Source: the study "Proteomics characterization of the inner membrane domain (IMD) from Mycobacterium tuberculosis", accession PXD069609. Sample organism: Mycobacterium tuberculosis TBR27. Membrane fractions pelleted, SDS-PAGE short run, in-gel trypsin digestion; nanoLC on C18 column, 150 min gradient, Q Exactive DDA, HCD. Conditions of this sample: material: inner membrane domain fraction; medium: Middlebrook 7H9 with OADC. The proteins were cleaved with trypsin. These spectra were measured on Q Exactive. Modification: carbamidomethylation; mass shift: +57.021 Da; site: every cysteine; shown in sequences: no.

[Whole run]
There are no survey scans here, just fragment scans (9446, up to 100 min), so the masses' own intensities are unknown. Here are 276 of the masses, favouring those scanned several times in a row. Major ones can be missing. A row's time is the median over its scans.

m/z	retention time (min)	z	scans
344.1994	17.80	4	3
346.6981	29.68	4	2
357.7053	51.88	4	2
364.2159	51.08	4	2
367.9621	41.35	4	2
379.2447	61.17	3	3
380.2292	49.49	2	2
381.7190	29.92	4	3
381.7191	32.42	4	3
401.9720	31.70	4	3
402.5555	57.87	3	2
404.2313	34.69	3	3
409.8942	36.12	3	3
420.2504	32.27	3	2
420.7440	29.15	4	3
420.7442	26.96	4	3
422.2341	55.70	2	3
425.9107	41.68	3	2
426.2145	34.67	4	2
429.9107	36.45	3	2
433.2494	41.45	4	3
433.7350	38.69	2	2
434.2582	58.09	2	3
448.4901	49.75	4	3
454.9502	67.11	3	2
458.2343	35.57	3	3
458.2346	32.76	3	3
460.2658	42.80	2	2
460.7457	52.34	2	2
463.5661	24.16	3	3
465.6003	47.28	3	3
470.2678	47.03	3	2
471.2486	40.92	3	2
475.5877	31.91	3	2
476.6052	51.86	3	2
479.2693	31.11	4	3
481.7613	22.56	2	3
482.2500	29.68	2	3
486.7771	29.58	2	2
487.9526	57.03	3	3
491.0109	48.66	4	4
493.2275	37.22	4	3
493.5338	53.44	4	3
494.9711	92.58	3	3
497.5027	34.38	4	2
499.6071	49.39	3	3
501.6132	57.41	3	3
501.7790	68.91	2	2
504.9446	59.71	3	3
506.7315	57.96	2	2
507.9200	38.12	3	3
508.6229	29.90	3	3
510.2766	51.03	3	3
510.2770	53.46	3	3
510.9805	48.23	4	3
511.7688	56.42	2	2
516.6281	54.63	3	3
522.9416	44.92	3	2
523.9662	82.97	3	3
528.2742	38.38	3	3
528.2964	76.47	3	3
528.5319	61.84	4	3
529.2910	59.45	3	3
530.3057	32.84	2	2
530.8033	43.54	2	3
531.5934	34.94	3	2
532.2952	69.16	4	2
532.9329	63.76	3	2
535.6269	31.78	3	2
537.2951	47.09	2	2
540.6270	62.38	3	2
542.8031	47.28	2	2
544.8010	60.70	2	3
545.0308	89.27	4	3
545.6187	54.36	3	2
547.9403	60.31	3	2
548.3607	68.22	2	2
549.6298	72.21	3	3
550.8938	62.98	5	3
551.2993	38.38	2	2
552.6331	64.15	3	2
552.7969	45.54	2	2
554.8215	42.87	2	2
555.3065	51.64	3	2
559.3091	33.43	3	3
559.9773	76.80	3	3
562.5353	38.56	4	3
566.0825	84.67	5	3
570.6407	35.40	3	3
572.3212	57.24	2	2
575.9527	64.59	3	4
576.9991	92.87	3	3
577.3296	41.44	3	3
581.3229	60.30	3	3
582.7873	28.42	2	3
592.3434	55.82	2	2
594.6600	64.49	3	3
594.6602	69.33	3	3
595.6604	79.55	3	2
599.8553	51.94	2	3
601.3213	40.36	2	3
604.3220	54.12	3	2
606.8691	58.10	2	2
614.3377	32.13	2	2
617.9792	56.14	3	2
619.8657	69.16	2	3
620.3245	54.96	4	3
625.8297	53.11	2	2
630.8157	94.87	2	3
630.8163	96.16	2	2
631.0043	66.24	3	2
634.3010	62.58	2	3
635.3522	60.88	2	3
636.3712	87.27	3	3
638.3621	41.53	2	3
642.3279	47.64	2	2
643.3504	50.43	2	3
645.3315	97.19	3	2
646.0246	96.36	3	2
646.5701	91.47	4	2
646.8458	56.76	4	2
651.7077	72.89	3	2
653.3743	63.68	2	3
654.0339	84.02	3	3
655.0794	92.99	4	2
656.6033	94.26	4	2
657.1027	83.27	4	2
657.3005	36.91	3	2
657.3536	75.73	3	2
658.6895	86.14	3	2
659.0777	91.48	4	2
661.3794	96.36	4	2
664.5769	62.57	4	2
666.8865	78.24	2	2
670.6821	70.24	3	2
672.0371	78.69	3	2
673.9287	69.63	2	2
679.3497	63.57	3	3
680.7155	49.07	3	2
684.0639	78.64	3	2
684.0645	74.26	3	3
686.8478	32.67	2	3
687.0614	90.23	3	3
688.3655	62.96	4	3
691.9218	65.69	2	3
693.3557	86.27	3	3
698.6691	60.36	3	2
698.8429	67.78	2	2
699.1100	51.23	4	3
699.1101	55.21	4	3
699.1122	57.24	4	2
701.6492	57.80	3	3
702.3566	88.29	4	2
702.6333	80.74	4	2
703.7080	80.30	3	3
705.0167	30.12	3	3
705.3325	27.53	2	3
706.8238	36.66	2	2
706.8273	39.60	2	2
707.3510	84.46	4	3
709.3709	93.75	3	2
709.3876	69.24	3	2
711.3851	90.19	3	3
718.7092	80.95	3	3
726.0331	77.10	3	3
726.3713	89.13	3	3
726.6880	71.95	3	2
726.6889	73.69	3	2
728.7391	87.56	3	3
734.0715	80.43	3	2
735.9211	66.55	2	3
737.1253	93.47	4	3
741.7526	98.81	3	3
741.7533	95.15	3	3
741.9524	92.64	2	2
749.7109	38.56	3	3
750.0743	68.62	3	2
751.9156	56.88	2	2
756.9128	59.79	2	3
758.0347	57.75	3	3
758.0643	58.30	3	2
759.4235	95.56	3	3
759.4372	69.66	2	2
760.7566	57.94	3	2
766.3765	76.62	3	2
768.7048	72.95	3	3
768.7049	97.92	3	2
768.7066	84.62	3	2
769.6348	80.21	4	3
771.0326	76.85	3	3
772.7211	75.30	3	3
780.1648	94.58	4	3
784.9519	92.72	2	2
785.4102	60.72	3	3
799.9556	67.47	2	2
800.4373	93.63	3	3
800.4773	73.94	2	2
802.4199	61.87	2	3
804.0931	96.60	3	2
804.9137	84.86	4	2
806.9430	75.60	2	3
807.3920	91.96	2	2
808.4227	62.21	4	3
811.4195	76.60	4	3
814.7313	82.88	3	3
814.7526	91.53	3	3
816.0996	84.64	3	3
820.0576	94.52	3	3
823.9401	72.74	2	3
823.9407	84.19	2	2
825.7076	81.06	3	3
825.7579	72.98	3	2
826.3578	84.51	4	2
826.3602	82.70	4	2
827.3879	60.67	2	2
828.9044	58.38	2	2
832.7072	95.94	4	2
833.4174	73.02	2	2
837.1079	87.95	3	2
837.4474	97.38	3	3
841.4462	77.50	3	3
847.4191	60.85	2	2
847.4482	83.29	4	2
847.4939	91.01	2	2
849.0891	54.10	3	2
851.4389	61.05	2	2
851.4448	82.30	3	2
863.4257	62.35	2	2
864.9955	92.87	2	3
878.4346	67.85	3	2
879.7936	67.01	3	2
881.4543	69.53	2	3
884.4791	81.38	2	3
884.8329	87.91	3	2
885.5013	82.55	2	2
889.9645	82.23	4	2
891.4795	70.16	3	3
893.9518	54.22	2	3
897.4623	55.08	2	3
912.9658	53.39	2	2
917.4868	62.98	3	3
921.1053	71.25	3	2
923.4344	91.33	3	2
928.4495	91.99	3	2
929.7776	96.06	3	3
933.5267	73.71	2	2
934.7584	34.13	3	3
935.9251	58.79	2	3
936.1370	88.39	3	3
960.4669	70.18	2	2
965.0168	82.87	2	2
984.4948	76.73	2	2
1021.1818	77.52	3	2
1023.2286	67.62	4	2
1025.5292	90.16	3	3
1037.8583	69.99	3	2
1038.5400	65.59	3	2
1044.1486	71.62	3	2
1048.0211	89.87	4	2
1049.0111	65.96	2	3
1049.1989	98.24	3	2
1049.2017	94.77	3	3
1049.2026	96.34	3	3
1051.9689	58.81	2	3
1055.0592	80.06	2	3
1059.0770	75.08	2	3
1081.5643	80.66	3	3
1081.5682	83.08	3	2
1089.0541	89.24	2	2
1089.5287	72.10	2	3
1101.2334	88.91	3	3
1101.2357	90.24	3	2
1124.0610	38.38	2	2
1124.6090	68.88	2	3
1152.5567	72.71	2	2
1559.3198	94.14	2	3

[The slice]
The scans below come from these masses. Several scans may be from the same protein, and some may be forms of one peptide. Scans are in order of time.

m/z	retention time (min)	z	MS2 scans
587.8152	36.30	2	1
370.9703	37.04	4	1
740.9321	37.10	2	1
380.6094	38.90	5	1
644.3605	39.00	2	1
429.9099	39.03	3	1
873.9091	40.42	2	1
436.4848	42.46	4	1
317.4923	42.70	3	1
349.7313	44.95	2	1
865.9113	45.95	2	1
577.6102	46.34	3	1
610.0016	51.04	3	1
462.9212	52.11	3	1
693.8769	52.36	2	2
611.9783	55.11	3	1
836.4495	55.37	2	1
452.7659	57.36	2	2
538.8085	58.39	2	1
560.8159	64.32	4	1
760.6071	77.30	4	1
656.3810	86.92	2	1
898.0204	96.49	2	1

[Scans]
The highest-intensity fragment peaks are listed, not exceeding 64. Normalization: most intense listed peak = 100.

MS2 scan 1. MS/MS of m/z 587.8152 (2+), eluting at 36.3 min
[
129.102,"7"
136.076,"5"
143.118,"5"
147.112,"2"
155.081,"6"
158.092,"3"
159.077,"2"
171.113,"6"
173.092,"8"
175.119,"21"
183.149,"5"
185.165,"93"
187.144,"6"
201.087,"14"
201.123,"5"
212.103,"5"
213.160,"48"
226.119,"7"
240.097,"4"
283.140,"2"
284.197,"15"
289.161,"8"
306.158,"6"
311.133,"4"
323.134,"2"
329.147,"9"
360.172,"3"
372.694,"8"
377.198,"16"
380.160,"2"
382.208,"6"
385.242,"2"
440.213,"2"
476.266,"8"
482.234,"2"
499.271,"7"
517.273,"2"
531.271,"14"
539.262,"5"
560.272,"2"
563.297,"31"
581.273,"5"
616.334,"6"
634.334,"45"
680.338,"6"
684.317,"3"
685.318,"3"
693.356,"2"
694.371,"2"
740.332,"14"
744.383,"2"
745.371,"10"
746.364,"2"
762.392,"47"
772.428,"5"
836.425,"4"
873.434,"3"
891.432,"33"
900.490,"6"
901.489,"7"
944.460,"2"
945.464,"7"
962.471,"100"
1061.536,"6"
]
Top candidate: LVAEQASVAMR (very high)
Labelled peaks: y_1 +R (175.12); y_2 +M (306.16); y_3 +A (377.20); y_4 +V (476.27); y_5 +S (563.30); y_6 +A (634.33); y_7 +Q (762.39); y_8 +E (891.43); y_9 +A (962.47); y_10 +V (1061.54); y_10++ (531.27); b_2 +LV (213.16); b_3 +A (284.20); y_1-NH3 (158.09); y_3-NH3 (360.17); y_7-H2O (744.38); y_7-NH3 (745.37); y_7-H2O++ (372.69); y_9-H2O (944.46); a_2 (185.17); int(VA-CO) (143.12); int(AS) (159.08); int(VA) (171.11); int(AE-CO) (173.09); int(AE) (201.09); int(AEQ-H2O) (311.13); int(AEQ) (329.15); y_7-NH3 M+1 (746.36)

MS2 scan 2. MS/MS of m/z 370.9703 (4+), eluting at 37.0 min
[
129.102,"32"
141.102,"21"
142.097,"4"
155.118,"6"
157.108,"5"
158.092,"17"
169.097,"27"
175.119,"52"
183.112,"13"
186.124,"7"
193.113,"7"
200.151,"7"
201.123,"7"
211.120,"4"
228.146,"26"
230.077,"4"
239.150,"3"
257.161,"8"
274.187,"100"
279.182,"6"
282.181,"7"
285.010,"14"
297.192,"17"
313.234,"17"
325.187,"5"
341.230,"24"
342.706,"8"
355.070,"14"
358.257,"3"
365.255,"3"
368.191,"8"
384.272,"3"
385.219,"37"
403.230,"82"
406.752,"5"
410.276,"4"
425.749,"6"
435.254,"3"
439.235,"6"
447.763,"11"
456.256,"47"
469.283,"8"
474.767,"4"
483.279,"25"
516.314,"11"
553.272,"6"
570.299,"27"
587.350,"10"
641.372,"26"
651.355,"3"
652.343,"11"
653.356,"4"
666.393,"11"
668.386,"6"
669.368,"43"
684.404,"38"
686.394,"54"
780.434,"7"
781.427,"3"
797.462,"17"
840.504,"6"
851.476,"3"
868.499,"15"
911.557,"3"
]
Top candidate: RALDNVKPALEVR (very high)
Labelled peaks: y_1 +R (175.12); y_2 +V (274.19); y_3 +E (403.23); y_4 +L (516.31); y_5 +A (587.35); y_6 +P (684.40); y_6++ (342.71); y_7++ +K (406.75); b_2 +RA (228.15); b_3 +L (341.23); b_4 +D (456.26); b_5 +N (570.30); b_6 +V (669.37); b_7 +K (797.46); b_8++ +P (447.76); b_9++ +A (483.28); y_1-H2O (157.11); y_1-NH3 (158.09); y_2-NH3 (257.16); y_3-H2O (385.22); y_3-H2O++ (193.11); y_6-H2O (666.39); b_2-NH3 (211.12); b_5-NH3 (553.27); b_6-H2O (651.36); b_6-NH3 (652.34); b_7-NH3 (780.43); b_9-NH3++ (474.77); a_2 (200.15); a_3 (313.23); a_6 (641.37); int(PA-CO) (141.10); int(PA) (169.10); int(DN) (230.08); int(PAL) (282.18); int(KPA) (297.19); int(KPAL) (410.28); b_6-NH3 M+1 (653.36); b_7-NH3 M+1 (781.43)

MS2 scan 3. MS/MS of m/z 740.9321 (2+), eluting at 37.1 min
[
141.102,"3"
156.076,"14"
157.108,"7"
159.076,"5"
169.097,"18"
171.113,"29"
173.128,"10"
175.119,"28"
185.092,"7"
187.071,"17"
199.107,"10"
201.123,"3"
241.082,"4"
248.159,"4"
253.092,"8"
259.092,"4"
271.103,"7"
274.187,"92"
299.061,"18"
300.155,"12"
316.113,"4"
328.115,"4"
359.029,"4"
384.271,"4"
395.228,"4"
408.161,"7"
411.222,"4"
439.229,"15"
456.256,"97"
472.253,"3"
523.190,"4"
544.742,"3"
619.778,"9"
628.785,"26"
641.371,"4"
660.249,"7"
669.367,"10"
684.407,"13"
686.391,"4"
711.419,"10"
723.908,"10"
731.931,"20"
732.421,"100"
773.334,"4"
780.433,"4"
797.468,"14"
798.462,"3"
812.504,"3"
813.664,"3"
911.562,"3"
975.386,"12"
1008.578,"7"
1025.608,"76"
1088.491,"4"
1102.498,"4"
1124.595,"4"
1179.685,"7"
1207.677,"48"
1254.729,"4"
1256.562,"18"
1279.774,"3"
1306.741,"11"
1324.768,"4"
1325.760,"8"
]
Same neutral mass as scan 2, in a different charge state and at about the same time. Recurring here: that scan's b_4, b_6, b_7, y_1, y_2 and y_6.
Top candidate: RALDNVKPALEVR (very high)
Labelled peaks: y_1 +R (175.12); y_2 +V (274.19); y_6 (684.41); y_7 +K (812.50); y_8 +V (911.56); y_9 +N (1025.61); y_12 +ALD (1324.77); b_4 (456.26); b_6 +NV (669.37); b_7 +K (797.47); b_11 (1207.68); b_12 +V (1306.74); y_1-H2O (157.11); y_9-NH3 (1008.58); b_4-NH3 (439.23); b_7-NH3 (780.43); a_6 (641.37); a_11 (1179.69); prec-H2O++ (731.93); prec-NH3++ (732.42); int(PA-CO) (141.10); int(PA) (169.10); int(ALD) (300.16); int(PALE) (411.22); b_7 M+1 (798.46)

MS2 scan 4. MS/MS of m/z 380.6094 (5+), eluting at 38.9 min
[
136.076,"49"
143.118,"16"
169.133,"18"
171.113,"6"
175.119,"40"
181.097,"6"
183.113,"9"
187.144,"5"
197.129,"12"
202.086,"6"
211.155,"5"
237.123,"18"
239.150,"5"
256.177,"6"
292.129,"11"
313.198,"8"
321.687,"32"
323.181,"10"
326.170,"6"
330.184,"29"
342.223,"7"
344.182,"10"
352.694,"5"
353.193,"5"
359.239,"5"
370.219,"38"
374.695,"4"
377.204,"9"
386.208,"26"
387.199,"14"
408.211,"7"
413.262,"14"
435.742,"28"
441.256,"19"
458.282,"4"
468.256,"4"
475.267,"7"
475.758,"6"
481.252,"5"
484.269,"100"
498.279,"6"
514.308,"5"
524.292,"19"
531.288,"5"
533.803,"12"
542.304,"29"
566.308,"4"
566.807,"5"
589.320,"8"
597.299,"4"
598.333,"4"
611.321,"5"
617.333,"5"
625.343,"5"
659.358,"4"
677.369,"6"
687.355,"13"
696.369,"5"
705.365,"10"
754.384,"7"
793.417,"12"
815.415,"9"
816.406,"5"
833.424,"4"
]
Top candidate: RVGGATYQVPVEVRPDR (very high)
Labelled peaks: y_1 +R (175.12); y_3 +PD (387.20); y_5++ +VR (321.69); y_6++ +E (386.21); y_7++ +V (435.74); y_8++ +P (484.27); y_8+++ (323.18); y_9++ +V (533.80); b_2 +RV (256.18); b_3 +G (313.20); b_4 +G (370.22); b_5 +A (441.26); b_6 +T (542.30); b_7 +Y (705.37); b_8 +Q (833.42); y_5-NH3 (625.34); y_6-NH3 (754.38); y_8-H2O++ (475.27); y_8-NH3++ (475.76); y_10-NH3++ (589.32); b_2-NH3 (239.15); b_6-H2O (524.29); b_7-H2O (687.36); b_7-H2O++ (344.18); b_8-H2O (815.42); b_8-NH3 (816.41); b_8-H2O++ (408.21); a_4 (342.22); a_5 (413.26); a_6 (514.31); a_7 (677.37); prec-NH3^5 (377.20); int(VP-CO) (169.13); int(VP) (197.13); int(YQ) (292.13); int(PVE) (326.17); int(VRPD) (468.26); immonium Y (136.08)

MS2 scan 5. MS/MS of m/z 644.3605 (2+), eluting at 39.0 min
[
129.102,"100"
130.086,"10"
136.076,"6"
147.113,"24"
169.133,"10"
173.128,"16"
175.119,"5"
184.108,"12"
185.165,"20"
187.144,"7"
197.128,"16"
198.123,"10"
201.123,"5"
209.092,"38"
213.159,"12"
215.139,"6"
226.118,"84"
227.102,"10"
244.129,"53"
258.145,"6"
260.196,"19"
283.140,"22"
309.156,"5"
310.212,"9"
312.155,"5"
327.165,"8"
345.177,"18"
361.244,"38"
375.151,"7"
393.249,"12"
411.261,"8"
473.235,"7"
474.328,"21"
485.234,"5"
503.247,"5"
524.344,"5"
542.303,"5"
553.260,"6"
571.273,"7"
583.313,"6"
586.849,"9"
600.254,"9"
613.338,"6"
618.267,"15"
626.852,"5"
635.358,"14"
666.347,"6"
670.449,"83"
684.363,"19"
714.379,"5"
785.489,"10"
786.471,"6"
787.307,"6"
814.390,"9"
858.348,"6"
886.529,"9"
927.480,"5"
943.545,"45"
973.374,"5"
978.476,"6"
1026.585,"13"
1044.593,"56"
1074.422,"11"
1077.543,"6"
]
Top candidate: DKTGTDPVITLK (very high)
Labelled peaks: y_1 +K (147.11); y_2 +L (260.20); y_3 +T (361.24); y_4 +I (474.33); y_6 +PV (670.45); y_8 +TD (886.53); y_9 +G (943.55); y_10 +T (1044.59); y_11++ +K (586.85); b_2 +DK (244.13); b_3 +T (345.18); b_5 +GT (503.25); b_6 +D (618.27); b_8 +PV (814.39); b_9 +I (927.48); y_1-H2O (129.10); y_1-NH3 (130.09); y_10-H2O (1026.59); b_2-H2O (226.12); b_2-NH3 (227.10); b_3-H2O (327.17); b_5-H2O (485.23); prec-H2O++ (635.36); int(PV-CO) (169.13); int(VI-CO) (185.17); int(IT-CO) (187.14); int(PV) (197.13); int(VI) (213.16); int(IT) (215.14); int(PVI) (310.21); int(DPV) (312.16); int(TGTD) (375.15); int(PVIT) (411.26); int(PVITL) (524.34)

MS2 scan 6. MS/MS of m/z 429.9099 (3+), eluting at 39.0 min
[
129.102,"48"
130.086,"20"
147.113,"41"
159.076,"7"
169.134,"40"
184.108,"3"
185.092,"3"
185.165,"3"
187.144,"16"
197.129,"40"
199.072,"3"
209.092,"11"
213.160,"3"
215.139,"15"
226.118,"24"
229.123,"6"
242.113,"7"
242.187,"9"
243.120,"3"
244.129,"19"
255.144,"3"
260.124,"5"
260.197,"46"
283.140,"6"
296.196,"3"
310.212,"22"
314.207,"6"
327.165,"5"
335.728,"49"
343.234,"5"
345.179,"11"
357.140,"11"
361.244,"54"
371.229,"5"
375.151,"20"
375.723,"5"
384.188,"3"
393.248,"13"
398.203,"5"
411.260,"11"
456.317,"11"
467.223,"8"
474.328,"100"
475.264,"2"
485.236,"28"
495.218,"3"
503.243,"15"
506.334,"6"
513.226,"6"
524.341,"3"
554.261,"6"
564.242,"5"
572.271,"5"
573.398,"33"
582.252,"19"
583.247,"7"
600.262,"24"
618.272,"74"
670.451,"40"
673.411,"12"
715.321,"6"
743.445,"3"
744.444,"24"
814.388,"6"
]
Same neutral mass as scan 5, in a different charge state and at about the same time. The peaks in common include that scan's b_5, b_6, b_8, y_1, y_2, y_3, y_4 and y_6.
Top candidate: DKTGTDPVITLK (very high)
Labelled peaks: y_1 +K (147.11); y_2 +L (260.20); y_3 +T (361.24); y_4 +I (474.33); y_5 +V (573.40); y_6 +P (670.45); y_6++ (335.73); b_2 +DK (244.13); b_3 +T (345.18); b_5 +GT (503.24); b_6 +D (618.27); b_7 +P (715.32); b_8 +V (814.39); y_1-H2O (129.10); y_1-NH3 (130.09); y_2-H2O (242.19); y_3-H2O (343.23); y_4-H2O (456.32); b_2-H2O (226.12); b_3-H2O (327.17); b_4-H2O (384.19); b_5-H2O (485.24); b_5-H2O++ (243.12); b_6-H2O (600.26); int(TG) (159.08); int(PV-CO) (169.13); int(VI-CO) (185.17); int(IT-CO) (187.14); int(PV) (197.13); int(VI) (213.16); int(IT) (215.14); int(TGT-H2O) (242.11); int(TGT) (260.12); int(VIT-H2O) (296.20); int(PVI) (310.21); int(VIT) (314.21); int(TGTD) (375.15); int(PVIT) (411.26); int(PVITL) (524.34)

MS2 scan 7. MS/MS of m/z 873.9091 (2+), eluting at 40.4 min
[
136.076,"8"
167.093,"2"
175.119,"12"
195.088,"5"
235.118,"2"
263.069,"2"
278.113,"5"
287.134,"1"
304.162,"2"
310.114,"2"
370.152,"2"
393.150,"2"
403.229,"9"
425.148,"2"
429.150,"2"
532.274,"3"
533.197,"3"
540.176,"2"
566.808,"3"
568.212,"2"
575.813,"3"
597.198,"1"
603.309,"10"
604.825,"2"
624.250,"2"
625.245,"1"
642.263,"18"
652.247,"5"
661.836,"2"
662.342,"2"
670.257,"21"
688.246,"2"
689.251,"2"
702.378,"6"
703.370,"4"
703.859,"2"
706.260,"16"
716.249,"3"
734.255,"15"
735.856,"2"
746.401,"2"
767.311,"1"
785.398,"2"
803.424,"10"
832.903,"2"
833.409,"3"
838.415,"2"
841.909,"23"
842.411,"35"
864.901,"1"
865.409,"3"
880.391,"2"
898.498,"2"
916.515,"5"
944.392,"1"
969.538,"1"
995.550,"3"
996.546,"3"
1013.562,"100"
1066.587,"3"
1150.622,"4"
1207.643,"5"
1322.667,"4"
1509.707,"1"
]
Top candidate: GGYM[Oxidation]DGHPLTVAEVER (very high)
Labelled peaks: y_1 +R (175.12); y_2 +E (304.16); y_3 +V (403.23); y_4 +E (532.27); y_5 +A (603.31); y_6 +V (702.38); y_7 +T (803.42); y_8 +L (916.52); y_9 +P (1013.56); y_10 +H (1150.62); y_10++ (575.81); y_11 +G (1207.64); y_12 +D (1322.67); y_12++ (661.84); b_3 +GGY (278.11); b_4 +M[Oxidation] (425.15); b_5 +D (540.18); b_6 +G (597.20); b_7 +H (734.26); b_9 +PL (944.39); y_2-NH3 (287.13); y_8-H2O (898.50); y_9-H2O (995.55); y_10-H2O++ (566.81); b_6-CH4SO (533.20); b_7-CH4SO (670.26); b_7-H2O (716.25); b_8-CH4SO (767.31); b_9-CH4SO (880.39); a_7 (706.26); prec-CH4SO++ (841.91); prec-H2O++ (864.90); int(GH-CO) (167.09); int(GH) (195.09); int(HP) (235.12); int(M[Oxidation]D) (263.07); int(DGH) (310.11); immonium Y (136.08); y_12++ M+1 (662.34); y_6 M+1 (703.37); prec-CH4SO++ M+1 (842.41); prec-H2O++ M+1 (865.41); y_9-H2O M+1 (996.55)

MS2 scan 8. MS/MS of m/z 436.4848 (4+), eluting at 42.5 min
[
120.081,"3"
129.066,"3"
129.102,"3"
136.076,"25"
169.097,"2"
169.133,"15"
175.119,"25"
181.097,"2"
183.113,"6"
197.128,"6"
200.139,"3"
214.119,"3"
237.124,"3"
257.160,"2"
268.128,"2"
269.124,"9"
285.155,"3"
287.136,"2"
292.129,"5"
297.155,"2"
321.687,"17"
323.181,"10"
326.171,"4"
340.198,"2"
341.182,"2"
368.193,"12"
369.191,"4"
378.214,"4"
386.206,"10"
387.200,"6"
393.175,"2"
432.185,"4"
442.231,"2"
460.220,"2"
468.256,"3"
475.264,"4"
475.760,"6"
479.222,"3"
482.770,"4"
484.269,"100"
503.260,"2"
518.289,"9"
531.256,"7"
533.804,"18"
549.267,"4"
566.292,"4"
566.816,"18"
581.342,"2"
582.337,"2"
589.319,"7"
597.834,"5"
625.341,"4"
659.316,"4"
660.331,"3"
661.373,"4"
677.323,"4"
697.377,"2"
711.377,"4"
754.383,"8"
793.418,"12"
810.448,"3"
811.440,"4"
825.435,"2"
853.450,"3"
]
Relative to scan 4, the neutral mass is about 156.10 Da lighter. The peaks in common include that scan's y_1, y_3, y_5++, y_8++, y_8+++ and y_9++. Moved by the same mass: scan 4's b_4 to 214.12 (b_3 here), b_5 to 285.16 (b_4 here), b_6 to 386.21 (b_5 here), b_7 to 549.27 (b_6 here), b_8 to 677.32 (b_7 here).
Top candidate: VGGATYQVPVEVRPDR (very high)
Labelled peaks: y_1 +R (175.12); y_3 +PD (387.20); y_5++ +VR (321.69); y_8++ +PVE (484.27); y_8+++ (323.18); y_9++ +V (533.80); y_10++ +Q (597.83); b_3 +VGG (214.12); b_4 +A (285.16); b_5 +T (386.21); b_6 +Y (549.27); b_7 +Q (677.32); y_3-H2O (369.19); y_5-NH3 (625.34); y_6-NH3 (754.38); y_7-NH3 (853.45); y_8-H2O++ (475.26); y_8-NH3++ (475.76); y_10-NH3++ (589.32); b_5-H2O (368.19); b_6-H2O (531.26); b_7-H2O (659.32); a_2 (129.10); a_4 (257.16); int(GA) (129.07); int(VP-CO) (169.13); int(VP) (197.13); int(GGAT) (287.14); int(YQ) (292.13); int(PVE) (326.17); int(TYQ) (393.18); int(VRPD) (468.26); int(PVEVR) (581.34); immonium Y (136.08)

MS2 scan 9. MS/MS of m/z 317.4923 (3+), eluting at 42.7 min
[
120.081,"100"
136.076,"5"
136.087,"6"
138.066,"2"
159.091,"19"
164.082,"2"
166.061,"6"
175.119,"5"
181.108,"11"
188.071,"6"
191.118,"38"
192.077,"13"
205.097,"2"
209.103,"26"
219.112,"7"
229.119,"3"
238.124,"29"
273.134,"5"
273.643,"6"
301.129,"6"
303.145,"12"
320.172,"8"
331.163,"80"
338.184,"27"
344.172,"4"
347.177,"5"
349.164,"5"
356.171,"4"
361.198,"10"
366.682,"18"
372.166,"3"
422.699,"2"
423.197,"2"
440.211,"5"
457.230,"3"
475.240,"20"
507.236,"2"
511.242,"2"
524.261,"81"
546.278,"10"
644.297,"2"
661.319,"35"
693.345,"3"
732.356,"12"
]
Top candidate: AFAHYRW (very high)
Labelled peaks: y_1 +W (205.10); y_2 +R (361.20); y_3 +Y (524.26); y_4 +H (661.32); y_4++ (331.16); y_5 +A (732.36); y_5++ (366.68); b_2 +AF (219.11); y_2-NH3 (344.17); y_3-NH3 (507.24); y_4-NH3 (644.30); a_2 (191.12); int(AH-CO) (181.11); int(AH) (209.10); int(HY-CO) (273.13); int(HY) (301.13); int(YR) (320.17); int(FAH) (356.17); int(AHY) (372.17); int(HYR) (457.23); immonium F (120.08); immonium Y (136.08); immonium W (159.09)

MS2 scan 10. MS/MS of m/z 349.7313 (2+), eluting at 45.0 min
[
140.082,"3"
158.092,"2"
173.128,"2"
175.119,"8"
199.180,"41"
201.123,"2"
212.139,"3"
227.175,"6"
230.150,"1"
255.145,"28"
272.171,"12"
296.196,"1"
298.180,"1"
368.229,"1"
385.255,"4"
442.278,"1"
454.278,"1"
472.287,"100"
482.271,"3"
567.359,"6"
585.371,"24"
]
Top candidate: unknown

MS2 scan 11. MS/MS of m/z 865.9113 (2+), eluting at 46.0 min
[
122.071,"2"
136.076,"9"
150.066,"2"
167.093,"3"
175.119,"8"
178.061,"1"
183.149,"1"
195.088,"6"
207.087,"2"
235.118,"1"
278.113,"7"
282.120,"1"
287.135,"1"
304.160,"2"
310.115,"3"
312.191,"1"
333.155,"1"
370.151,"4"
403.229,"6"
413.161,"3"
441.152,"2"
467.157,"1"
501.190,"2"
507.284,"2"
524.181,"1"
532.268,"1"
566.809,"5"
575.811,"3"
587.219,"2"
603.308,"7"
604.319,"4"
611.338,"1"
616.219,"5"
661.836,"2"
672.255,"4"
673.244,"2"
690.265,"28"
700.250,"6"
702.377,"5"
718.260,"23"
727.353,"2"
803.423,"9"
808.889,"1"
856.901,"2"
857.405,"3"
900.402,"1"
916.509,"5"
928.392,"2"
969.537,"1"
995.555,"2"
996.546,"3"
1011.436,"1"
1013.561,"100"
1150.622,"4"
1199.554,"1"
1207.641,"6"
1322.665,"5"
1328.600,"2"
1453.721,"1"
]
Compared with scan 7, the neutral mass is about 16.00 Da lighter. The peaks in common include scan 7's y_7, y_8, y_9, y_10, y_10++, y_11, y_12 and y_12++. Moved by the same mass: that scan's b_5 to 524.18, b_7 to 718.26, b_9 to 928.39.
Top candidate: GGYMDGHPLTVAEVER (very high)
Labelled peaks: y_1 +R (175.12); y_2 +E (304.16); y_3 +V (403.23); y_4 +E (532.27); y_5 +A (603.31); y_6 +V (702.38); y_7 +T (803.42); y_8 +L (916.51); y_9 +P (1013.56); y_9++ (507.28); y_10 +H (1150.62); y_10++ (575.81); y_11 +G (1207.64); y_11++ (604.32); y_12 +D (1322.67); y_12++ (661.84); y_13 +M (1453.72); y_13++ (727.35); y_14++ +Y (808.89); b_3 +GGY (278.11); b_5 +MD (524.18); b_7 +GH (718.26); b_9 +PL (928.39); b_12 +TVA (1199.55); b_13 +E (1328.60); y_2-NH3 (287.14); y_9-H2O (995.56); y_10-H2O++ (566.81); b_7-H2O (700.25); b_10-H2O (1011.44); a_7 (690.27); a_9 (900.40); prec-H2O++ (856.90); prec-NH3++ (857.41); int(GH-CO) (167.09); int(GH) (195.09); int(HP) (235.12); int(DGH) (310.12); int(PLT) (312.19); int(MDGH) (441.15); int(GYMD) (467.16); int(PLTVAE) (611.34); immonium Y (136.08); y_9-H2O M+1 (996.55)

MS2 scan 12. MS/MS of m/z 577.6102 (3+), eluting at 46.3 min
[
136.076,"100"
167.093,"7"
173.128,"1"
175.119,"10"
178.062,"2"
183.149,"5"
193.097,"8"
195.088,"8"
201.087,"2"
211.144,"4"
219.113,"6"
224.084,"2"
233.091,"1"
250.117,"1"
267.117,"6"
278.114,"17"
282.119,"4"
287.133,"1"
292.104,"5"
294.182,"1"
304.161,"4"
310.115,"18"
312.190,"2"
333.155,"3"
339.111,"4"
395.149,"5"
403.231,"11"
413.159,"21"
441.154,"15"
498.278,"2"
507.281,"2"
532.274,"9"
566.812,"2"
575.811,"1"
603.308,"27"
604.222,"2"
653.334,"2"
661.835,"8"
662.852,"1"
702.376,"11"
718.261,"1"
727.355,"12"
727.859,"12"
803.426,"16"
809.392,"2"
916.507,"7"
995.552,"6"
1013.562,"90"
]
Same neutral mass as scan 11, in a different charge state and at about the same time. Recurring here: scan 11's y_6, y_7, y_8, y_9, y_9++, y_10++, y_12++ and y_13++.
Top candidate: GGYMDGHPLTVAEVER (very high)
Labelled peaks: y_1 +R (175.12); y_2 +E (304.16); y_3 +V (403.23); y_4 +E (532.27); y_5 +A (603.31); y_6 +V (702.38); y_7 +T (803.43); y_8 +L (916.51); y_9 +P (1013.56); y_9++ (507.28); y_10++ +H (575.81); y_12++ +DG (661.84); y_13++ +M (727.36); b_3 +GGY (278.11); b_7 (718.26); y_2-NH3 (287.13); y_9-H2O (995.55); y_9-H2O++ (498.28); y_10-H2O++ (566.81); a_3 (250.12); int(GH-CO) (167.09); int(PL-CO) (183.15); int(GH) (195.09); int(AE) (201.09); int(PL) (211.14); int(PLT-H2O) (294.18); int(DGH) (310.12); int(PLT) (312.19); int(MDGH) (441.15); immonium Y (136.08); y_13++ M+1 (727.86)

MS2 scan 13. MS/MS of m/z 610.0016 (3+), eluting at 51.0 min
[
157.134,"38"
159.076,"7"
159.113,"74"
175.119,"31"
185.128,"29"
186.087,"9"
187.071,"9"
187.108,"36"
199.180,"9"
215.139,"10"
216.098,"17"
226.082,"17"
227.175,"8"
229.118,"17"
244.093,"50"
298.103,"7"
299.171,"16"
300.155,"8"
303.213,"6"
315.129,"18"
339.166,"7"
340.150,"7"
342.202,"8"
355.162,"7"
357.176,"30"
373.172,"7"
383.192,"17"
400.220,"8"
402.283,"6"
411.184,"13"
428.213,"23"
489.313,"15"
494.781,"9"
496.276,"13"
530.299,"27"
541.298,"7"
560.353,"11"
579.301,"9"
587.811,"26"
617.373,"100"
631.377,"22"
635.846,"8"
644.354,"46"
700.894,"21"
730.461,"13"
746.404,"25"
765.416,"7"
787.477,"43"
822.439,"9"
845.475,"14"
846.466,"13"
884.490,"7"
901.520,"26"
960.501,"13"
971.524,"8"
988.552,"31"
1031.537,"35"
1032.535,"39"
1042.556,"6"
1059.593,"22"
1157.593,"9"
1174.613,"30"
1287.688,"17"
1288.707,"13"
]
Top candidate: LANEILDASNGLGASVKR (very high)
Labelled peaks: y_1 +R (175.12); y_2 +K (303.21); y_3 +V (402.28); y_4 +S (489.31); y_5 +A (560.35); y_6 +G (617.37); y_7 +L (730.46); y_8 +G (787.48); y_9 +N (901.52); y_10 +S (988.55); y_10++ (494.78); y_11 +A (1059.59); y_11++ (530.30); y_12 +D (1174.61); y_12++ (587.81); y_13++ +L (644.35); y_14++ +I (700.89); y_15++ +E (765.42); y_16++ +N (822.44); b_2 +LA (185.13); b_3 +N (299.17); b_4 +E (428.21); b_5 +I (541.30); y_9-NH3 (884.49); y_10-NH3 (971.52); y_11-NH3 (1042.56); y_12-NH3 (1157.59); y_12-NH3++ (579.30); y_13-NH3++ (635.85); b_4-NH3 (411.18); a_2 (157.13); a_4 (400.22); int(AS) (159.08); int(SV-CO) (159.11); int(AN) (186.09); int(DA) (187.07); int(SV) (187.11); int(IL-CO) (199.18); int(GAS) (216.10); int(NE-H2O) (226.08); int(IL) (227.18); int(LD) (229.12); int(NE) (244.09); int(LDA) (300.16); int(ANE) (315.13); int(NEI-H2O) (339.17); int(ILD) (342.20); int(NEI) (357.18)

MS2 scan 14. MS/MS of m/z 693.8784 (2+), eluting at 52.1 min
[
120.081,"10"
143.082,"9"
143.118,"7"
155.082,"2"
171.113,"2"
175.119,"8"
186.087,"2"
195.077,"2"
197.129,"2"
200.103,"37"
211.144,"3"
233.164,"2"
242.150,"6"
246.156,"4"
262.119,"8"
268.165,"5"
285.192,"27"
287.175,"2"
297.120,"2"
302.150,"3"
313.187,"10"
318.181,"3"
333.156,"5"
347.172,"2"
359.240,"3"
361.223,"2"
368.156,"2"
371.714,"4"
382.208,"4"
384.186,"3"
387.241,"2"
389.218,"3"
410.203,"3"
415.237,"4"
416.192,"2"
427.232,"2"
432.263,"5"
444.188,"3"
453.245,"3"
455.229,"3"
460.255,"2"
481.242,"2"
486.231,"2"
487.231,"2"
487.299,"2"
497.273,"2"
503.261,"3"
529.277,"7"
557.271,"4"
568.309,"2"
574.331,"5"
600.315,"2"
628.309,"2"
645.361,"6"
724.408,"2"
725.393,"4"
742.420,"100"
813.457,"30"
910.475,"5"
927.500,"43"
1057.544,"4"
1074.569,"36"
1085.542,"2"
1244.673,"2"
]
Top candidate: AAGLFNAPASQLAR (very high)
Labelled peaks: y_1 +R (175.12); y_2 +A (246.16); y_3 +L (359.24); y_4 +Q (487.30); y_5 +S (574.33); y_7 +PA (742.42); y_7++ (371.71); y_9 +NA (927.50); y_10 +F (1074.57); y_12 +GL (1244.67); b_2 +AA (143.08); b_3 +G (200.10); b_4 +L (313.19); b_5 +F (460.26); y_7-H2O (724.41); y_7-NH3 (725.39); y_9-NH3 (910.48); y_10-NH3 (1057.54); y_10-NH3++ (529.28); b_6-NH3 (557.27); b_7-NH3 (628.31); a_4 (285.19); a_5 (432.26); int(GL-CO) (143.12); int(GL) (171.11); int(NA) (186.09); int(QL) (242.15); int(FN) (262.12); int(GLF) (318.18); int(FNA) (333.16); int(PASQ) (384.19); int(AGLF) (389.22); int(PASQL) (497.27); int(PASQLA) (568.31); immonium F (120.08)

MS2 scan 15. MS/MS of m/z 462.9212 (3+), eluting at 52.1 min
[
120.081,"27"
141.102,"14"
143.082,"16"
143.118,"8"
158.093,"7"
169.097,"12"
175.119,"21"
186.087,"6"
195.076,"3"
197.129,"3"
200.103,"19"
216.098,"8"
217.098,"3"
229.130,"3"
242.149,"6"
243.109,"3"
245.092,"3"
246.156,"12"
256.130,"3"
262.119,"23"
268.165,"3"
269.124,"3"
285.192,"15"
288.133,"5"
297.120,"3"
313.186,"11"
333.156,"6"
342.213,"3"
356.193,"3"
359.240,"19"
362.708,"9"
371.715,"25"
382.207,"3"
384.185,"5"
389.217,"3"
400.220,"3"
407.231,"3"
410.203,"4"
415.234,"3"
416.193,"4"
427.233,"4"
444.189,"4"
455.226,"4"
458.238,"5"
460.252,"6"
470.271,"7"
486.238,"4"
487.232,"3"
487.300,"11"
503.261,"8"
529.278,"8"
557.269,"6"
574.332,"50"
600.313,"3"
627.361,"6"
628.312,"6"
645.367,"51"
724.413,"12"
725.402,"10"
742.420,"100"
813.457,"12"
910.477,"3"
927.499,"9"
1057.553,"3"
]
The same neutral mass as scan 14, at another charge and at about the same time. The peaks in common include scan 14's y_1, y_2, y_3, y_4, y_5, y_7, y_7++ and y_9.
Top candidate: AAGLFNAPASQLAR (very high)
Labelled peaks: y_1 +R (175.12); y_2 +A (246.16); y_3 +L (359.24); y_4 +Q (487.30); y_5 +S (574.33); y_6 +A (645.37); y_7 +P (742.42); y_7++ (371.72); y_8++ +A (407.23); y_9 +N (927.50); b_2 +AA (143.08); b_3 +G (200.10); b_4 +L (313.19); b_5 +F (460.25); y_1-NH3 (158.09); y_2-NH3 (229.13); y_3-NH3 (342.21); y_4-NH3 (470.27); y_6-H2O (627.36); y_7-H2O (724.41); y_7-H2O++ (362.71); y_9-NH3 (910.48); y_10-NH3 (1057.55); y_10-NH3++ (529.28); b_6-NH3 (557.27); b_7-NH3 (628.31); a_4 (285.19); int(AP-CO) (141.10); int(AP) (169.10); int(NA) (186.09); int(SQ) (216.10); int(QL) (242.15); int(PAS) (256.13); int(FN) (262.12); int(FNA) (333.16); int(PASQ) (384.19); int(AGLF) (389.22); int(ASQL) (400.22); immonium F (120.08)

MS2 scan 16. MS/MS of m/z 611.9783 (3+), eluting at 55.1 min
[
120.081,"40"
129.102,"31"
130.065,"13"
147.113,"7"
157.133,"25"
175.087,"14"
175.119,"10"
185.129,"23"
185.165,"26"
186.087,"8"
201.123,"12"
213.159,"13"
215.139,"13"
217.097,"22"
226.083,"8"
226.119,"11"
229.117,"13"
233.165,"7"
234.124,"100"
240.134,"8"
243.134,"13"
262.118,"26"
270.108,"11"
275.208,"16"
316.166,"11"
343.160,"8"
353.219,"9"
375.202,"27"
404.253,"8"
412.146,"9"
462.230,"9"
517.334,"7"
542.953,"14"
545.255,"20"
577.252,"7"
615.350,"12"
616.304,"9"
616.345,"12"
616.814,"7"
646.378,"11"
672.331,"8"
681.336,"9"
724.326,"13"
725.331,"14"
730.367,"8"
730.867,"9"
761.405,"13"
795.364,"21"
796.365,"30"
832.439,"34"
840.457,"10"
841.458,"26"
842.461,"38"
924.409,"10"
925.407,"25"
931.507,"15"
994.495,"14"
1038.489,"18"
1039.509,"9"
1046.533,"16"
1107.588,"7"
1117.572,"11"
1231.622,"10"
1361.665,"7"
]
Top candidate: NFLVENADVADEIEKK (very high)
Labelled peaks: y_1 +K (147.11); y_2 +K (275.21); y_3 +E (404.25); y_4 +I (517.33); y_5 +E (646.38); y_6 +D (761.41); y_7 +A (832.44); y_8 +V (931.51); y_9 +D (1046.53); y_10 +A (1117.57); y_11 +N (1231.62); y_13++ +VE (730.37); b_2 +NF (262.12); b_3 +L (375.20); y_1-H2O (129.10); a_2 (234.12); int(VEN) (343.16); immonium F (120.08); y_13++ M+1 (730.87)

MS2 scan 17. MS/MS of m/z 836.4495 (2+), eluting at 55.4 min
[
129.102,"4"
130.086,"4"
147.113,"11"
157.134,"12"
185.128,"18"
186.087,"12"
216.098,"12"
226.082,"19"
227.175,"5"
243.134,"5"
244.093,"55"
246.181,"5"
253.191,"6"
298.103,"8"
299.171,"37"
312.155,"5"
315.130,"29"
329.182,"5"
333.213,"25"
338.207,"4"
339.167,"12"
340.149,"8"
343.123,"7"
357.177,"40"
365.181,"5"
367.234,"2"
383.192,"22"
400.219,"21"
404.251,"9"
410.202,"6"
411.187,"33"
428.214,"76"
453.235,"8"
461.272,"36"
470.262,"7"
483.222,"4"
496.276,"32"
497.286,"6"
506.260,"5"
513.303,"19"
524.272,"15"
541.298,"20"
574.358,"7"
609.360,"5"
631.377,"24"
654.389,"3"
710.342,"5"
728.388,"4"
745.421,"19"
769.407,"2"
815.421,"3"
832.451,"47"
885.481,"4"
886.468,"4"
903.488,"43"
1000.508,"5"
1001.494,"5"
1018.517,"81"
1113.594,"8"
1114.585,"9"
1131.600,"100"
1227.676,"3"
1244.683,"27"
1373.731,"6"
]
Compared with scan 13, the neutral mass is about 156.10 Da lighter. The peaks in common include scan 13's b_2, b_3, b_4 and b_5. Shifted by that mass: that scan's y_2 to 147.11 (y_1 here), y_3 to 246.18 (y_2 here), y_4 to 333.21 (y_3 here), y_5 to 404.25 (y_4 here), y_6 to 461.27 (y_5 here).
Top candidate: LANEILDASNGLGASVK (very high)
Labelled peaks: y_1 +K (147.11); y_2 +V (246.18); y_3 +S (333.21); y_4 +A (404.25); y_5 +G (461.27); y_6 +L (574.36); y_7 +G (631.38); y_8 +N (745.42); y_9 +S (832.45); y_10 +A (903.49); y_11 +D (1018.52); y_12 +L (1131.60); y_13 +I (1244.68); y_14 +E (1373.73); b_2 +LA (185.13); b_3 +N (299.17); b_4 +E (428.21); b_5 +I (541.30); b_6 +L (654.39); b_7 +D (769.41); y_1-H2O (129.10); y_1-NH3 (130.09); y_8-NH3 (728.39); y_9-NH3 (815.42); y_10-H2O (885.48); y_10-NH3 (886.47); y_11-H2O (1000.51); y_11-NH3 (1001.49); y_12-H2O (1113.59); b_4-H2O (410.20); b_4-NH3 (411.19); b_5-NH3 (524.27); a_2 (157.13); a_4 (400.22); a_5 (513.30); int(AN) (186.09); int(GAS) (216.10); int(NE-H2O) (226.08); int(IL) (227.18); int(EI) (243.13); int(NE) (244.09); int(ANE) (315.13); int(LGAS) (329.18); int(NEI-H2O) (339.17); int(NEI) (357.18); int(NEIL) (470.26); y_12-H2O M+1 (1114.59)

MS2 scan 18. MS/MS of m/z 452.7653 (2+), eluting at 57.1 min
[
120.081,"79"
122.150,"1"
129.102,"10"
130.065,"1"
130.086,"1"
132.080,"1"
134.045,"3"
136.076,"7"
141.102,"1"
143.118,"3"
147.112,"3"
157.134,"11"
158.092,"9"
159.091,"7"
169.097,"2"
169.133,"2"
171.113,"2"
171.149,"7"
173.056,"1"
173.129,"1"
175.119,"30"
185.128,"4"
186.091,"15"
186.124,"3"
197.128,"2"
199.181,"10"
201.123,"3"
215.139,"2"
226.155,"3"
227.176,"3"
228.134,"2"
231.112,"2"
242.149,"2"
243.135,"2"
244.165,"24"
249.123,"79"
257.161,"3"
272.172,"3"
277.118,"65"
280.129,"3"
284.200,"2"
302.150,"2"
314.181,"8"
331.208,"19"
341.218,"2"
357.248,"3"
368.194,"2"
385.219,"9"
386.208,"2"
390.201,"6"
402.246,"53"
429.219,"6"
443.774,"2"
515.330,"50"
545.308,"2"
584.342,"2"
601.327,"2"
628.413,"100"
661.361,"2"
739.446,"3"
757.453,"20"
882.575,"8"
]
Top candidate: FELLAGVR (very high)
Labelled peaks: y_1 +R (175.12); y_3 +GV (331.21); y_4 +A (402.25); y_5 +L (515.33); y_6 +L (628.41); y_7 +E (757.45); b_2 +FE (277.12); b_3 +L (390.20); y_1-NH3 (158.09); y_2-NH3 (257.16); y_3-NH3 (314.18); y_4-NH3 (385.22); y_7-H2O (739.45); a_2 (249.12); int(LA-CO) (157.13); int(LA) (185.13); int(LL-CO) (199.18); int(EL-CO) (215.14); int(LL) (227.18); int(AGV) (228.13); int(LAG) (242.15); int(EL) (243.14); int(LAGV) (341.22); immonium F (120.08)

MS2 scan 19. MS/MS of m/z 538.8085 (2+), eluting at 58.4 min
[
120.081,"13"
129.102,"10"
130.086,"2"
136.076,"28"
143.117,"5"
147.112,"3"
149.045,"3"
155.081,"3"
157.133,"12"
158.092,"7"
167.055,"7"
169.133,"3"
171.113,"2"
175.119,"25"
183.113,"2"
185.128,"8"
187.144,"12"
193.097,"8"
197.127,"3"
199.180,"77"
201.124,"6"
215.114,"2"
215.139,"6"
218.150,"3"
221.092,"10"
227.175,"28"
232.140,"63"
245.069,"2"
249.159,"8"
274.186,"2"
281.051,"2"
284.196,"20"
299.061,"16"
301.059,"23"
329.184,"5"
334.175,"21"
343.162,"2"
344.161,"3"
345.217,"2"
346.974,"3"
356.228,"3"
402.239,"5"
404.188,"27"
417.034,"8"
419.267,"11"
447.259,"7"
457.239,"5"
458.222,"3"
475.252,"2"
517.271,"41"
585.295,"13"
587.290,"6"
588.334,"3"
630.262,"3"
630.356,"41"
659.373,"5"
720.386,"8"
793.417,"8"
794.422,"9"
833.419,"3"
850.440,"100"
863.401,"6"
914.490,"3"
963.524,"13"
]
Top candidate: LLGYLIGDGR (very high)
Labelled peaks: y_1 +R (175.12); y_2 +G (232.14); y_4 +GD (404.19); y_5 +I (517.27); y_6 +L (630.36); y_7 +Y (793.42); y_8 +G (850.44); y_9 +L (963.52); b_2 +LL (227.18); b_3 +G (284.20); b_4 +Y (447.26); y_1-NH3 (158.09); y_2-NH3 (215.11); y_8-NH3 (833.42); a_2 (199.18); a_4 (419.27); int(LG-CO) (143.12); int(LG) (171.11); int(GY-CO) (193.10); int(GY) (221.09); int(LGY) (334.18); int(IGDG) (343.16); immonium Y (136.08); y_7 M+1 (794.42)

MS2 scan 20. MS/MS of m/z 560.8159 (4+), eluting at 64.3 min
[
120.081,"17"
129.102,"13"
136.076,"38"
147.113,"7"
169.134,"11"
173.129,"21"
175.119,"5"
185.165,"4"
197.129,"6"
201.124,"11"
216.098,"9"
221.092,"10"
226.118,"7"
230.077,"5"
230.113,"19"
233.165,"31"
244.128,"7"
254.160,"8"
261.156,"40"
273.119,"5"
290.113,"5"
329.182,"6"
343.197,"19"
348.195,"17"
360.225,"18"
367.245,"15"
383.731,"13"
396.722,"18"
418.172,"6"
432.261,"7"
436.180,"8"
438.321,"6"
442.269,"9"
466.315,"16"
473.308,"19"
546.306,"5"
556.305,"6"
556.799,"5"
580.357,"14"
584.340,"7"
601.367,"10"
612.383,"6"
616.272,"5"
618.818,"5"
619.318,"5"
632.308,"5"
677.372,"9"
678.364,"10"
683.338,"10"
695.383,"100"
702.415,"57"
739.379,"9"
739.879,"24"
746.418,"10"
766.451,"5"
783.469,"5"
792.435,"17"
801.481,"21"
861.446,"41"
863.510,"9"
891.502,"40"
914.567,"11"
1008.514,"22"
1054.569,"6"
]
Top candidate: RPLVNDPVYGSQLVTQLVNK (very high)
Labelled peaks: y_1 +K (147.11); y_2 +N (261.16); y_3 +V (360.23); y_4 +L (473.31); y_5 +Q (601.37); y_6 +T (702.42); y_7 +V (801.48); y_8 +L (914.57); b_2 +RP (254.16); b_3 +L (367.25); b_4 +V (466.32); b_5 +N (580.36); b_6 +D (695.38); b_6++ (348.20); b_7 +P (792.44); b_7++ (396.72); b_8 +V (891.50); b_9 +Y (1054.57); y_1-H2O (129.10); y_2-NH3 (244.13); y_3-NH3 (343.20); y_5-NH3 (584.34); y_7-H2O (783.47); b_3-H2O++ (175.12); b_6-H2O (677.37); b_6-NH3 (678.36); a_4 (438.32); a_8 (863.51); int(PV-CO) (169.13); int(VT-CO) (173.13); int(PV) (197.13); int(VT) (201.12); int(SQ) (216.10); int(YG) (221.09); int(ND) (230.08); int(TQ) (230.11); int(GSQ) (273.12); int(SQL) (329.18); int(YGSQ) (436.18); int(QLVT) (442.27); int(PVYGSQ) (632.31); immonium Y (136.08)

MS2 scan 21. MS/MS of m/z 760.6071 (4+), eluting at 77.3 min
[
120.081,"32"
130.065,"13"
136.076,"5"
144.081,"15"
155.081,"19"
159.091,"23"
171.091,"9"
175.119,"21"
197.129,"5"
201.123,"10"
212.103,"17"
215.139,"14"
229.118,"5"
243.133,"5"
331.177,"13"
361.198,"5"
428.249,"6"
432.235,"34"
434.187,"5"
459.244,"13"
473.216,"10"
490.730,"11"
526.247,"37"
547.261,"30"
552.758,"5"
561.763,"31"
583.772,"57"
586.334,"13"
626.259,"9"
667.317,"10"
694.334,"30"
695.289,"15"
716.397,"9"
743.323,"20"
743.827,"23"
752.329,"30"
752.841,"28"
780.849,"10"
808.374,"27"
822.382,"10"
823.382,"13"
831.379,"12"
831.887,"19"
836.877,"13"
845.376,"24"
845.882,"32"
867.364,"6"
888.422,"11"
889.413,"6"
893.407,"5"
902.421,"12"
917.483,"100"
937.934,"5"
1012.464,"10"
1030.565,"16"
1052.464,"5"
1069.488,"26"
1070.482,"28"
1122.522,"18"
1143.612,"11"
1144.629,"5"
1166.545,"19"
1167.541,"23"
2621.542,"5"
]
Top candidate: EILDQHGLTHEDDWLAPGGFNFDAWR (high)
Labelled peaks: y_1 +R (175.12); y_2 +W (361.20); y_3 +A (432.24); y_4 +D (547.26); y_5 +F (694.33); y_6 +N (808.37); y_8 +GF (1012.46); y_9 +G (1069.49); y_10 +P (1166.55); y_10++ (583.77); b_2 +EI (243.13); b_13++ (752.33); b_14++ +W (845.38); y_9-NH3 (1052.46); y_12-NH3++ (667.32); b_13-NH3++ (743.83); b_15-NH3++ (893.41); a_2 (215.14); int(PG) (155.08); int(LD-CO) (201.12); int(PGG) (212.10); int(LD) (229.12); int(PGGFN) (473.22); immonium F (120.08); immonium W (159.09); b_13++ M+1 (752.84); b_14++ M+1 (845.88); y_9 M+1 (1070.48); y_10 M+1 (1167.54)

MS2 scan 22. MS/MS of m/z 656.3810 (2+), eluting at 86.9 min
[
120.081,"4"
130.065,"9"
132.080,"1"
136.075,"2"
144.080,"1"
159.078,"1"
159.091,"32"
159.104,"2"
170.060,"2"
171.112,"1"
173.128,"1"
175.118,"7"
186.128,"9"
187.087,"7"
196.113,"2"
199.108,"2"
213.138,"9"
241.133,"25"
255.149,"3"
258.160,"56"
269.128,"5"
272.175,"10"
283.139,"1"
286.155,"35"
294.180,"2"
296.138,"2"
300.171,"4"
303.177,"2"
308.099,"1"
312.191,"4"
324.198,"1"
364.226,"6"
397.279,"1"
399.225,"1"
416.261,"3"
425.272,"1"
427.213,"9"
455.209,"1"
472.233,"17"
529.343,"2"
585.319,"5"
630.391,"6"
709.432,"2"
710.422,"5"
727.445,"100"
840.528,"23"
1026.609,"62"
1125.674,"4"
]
Top candidate: WVWLPTLLAGR (very high)
Labelled peaks: y_1 +R (175.12); y_3 +AG (303.18); y_4 +L (416.26); y_5 +L (529.34); y_6 +T (630.39); y_7 +P (727.45); y_7++ (364.23); y_8 +L (840.53); y_9 +W (1026.61); y_10 +V (1125.67); b_2 +WV (286.16); b_3 +W (472.23); b_4 +L (585.32); y_7-H2O (709.43); y_7-NH3 (710.42); a_2 (258.16); int(PT-CO) (171.11); int(PT) (199.11); int(WL-CO) (272.18); int(LPT-H2O) (294.18); int(WL) (300.17); int(LPT) (312.19); int(LPTL) (425.27); immonium W (159.09)

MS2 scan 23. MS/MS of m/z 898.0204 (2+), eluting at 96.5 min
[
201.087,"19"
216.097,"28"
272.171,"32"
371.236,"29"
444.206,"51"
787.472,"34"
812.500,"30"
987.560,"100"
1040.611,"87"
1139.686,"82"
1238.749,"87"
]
Top candidate: SGALDIVVIDSVAALVPR (high)
Labelled peaks: y_2 +PR (272.17); y_3 +V (371.24); y_8 (812.50); y_10 +ID (1040.61); y_11 +V (1139.69); y_12 +V (1238.75); b_3 +SGA (216.10); b_5 +LD (444.21)

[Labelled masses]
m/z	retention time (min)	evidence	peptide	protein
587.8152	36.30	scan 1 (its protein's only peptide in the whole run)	LVAEQASVAMR	der (rests on one peptide)
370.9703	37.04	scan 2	RALDNVKPALEVR	rpsG
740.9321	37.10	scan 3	RALDNVKPALEVR	rpsG
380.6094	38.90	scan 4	RVGGATYQVPVEVRPDR	rpsG
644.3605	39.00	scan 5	DKTGTDPVITLK	rpsG
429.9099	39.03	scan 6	DKTGTDPVITLK	rpsG
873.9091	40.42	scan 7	GGYM[Oxidation]DGHPLTVAEVER	rplJ
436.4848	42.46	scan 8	VGGATYQVPVEVRPDR	rpsG
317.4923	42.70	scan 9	AFAHYRW	rpsG
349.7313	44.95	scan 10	no label	-
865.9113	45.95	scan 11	GGYMDGHPLTVAEVER	rplJ
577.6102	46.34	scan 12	GGYMDGHPLTVAEVER	rplJ
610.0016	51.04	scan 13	LANEILDASNGLGASVKR	rpsG
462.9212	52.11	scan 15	AAGLFNAPASQLAR	rplJ
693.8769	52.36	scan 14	AAGLFNAPASQLAR	rplJ
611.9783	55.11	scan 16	NFLVENADVADEIEKK	recA
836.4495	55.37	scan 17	LANEILDASNGLGASVK	rpsG
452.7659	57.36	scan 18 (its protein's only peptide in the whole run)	FELLAGVR	vapC19 (rests on one peptide)
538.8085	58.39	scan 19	LLGYLIGDGR	recA
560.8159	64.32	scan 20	RPLVNDPVYGSQLVTQLVNK	rpsG
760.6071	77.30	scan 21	EILDQHGLTHEDDWLAPGGFNFDAWR	SEC-C domain-containing protein (A0ABD4PU80)
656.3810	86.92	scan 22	WVWLPTLLAGR	SEC-C domain-containing protein (A0ABD4PU80)
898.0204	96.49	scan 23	SGALDIVVIDSVAALVPR	recA

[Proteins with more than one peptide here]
- Scans 2, 3, 4, 5, 6, 8, 9, 13, 17 and 20: 8 peptides of Small ribosomal subunit protein uS7 (rpsG, P9WH29). These scans cover residues 10-29, 52-76, 79-95, 120-137 and 150-156 of its 156 residues.
- Scans 7, 11, 12, 14 and 15: 2 peptides of Large ribosomal subunit protein uL10 (rplJ, P9WHE7). These scans cover residues 107-122 and 147-160 of its 178 residues.
- Scans 16, 19 and 23: 3 peptides of Protein RecA (recA, P9WHJ3). These scans cover residues 136-153, 366-375 and 748-763 of its 790 residues.
- Scans 21 and 22: 2 peptides of SEC-C domain-containing protein (J8J21_01755, A0ABD4PU80). These scans cover residues 61-71 and 223-248 of its 855 residues.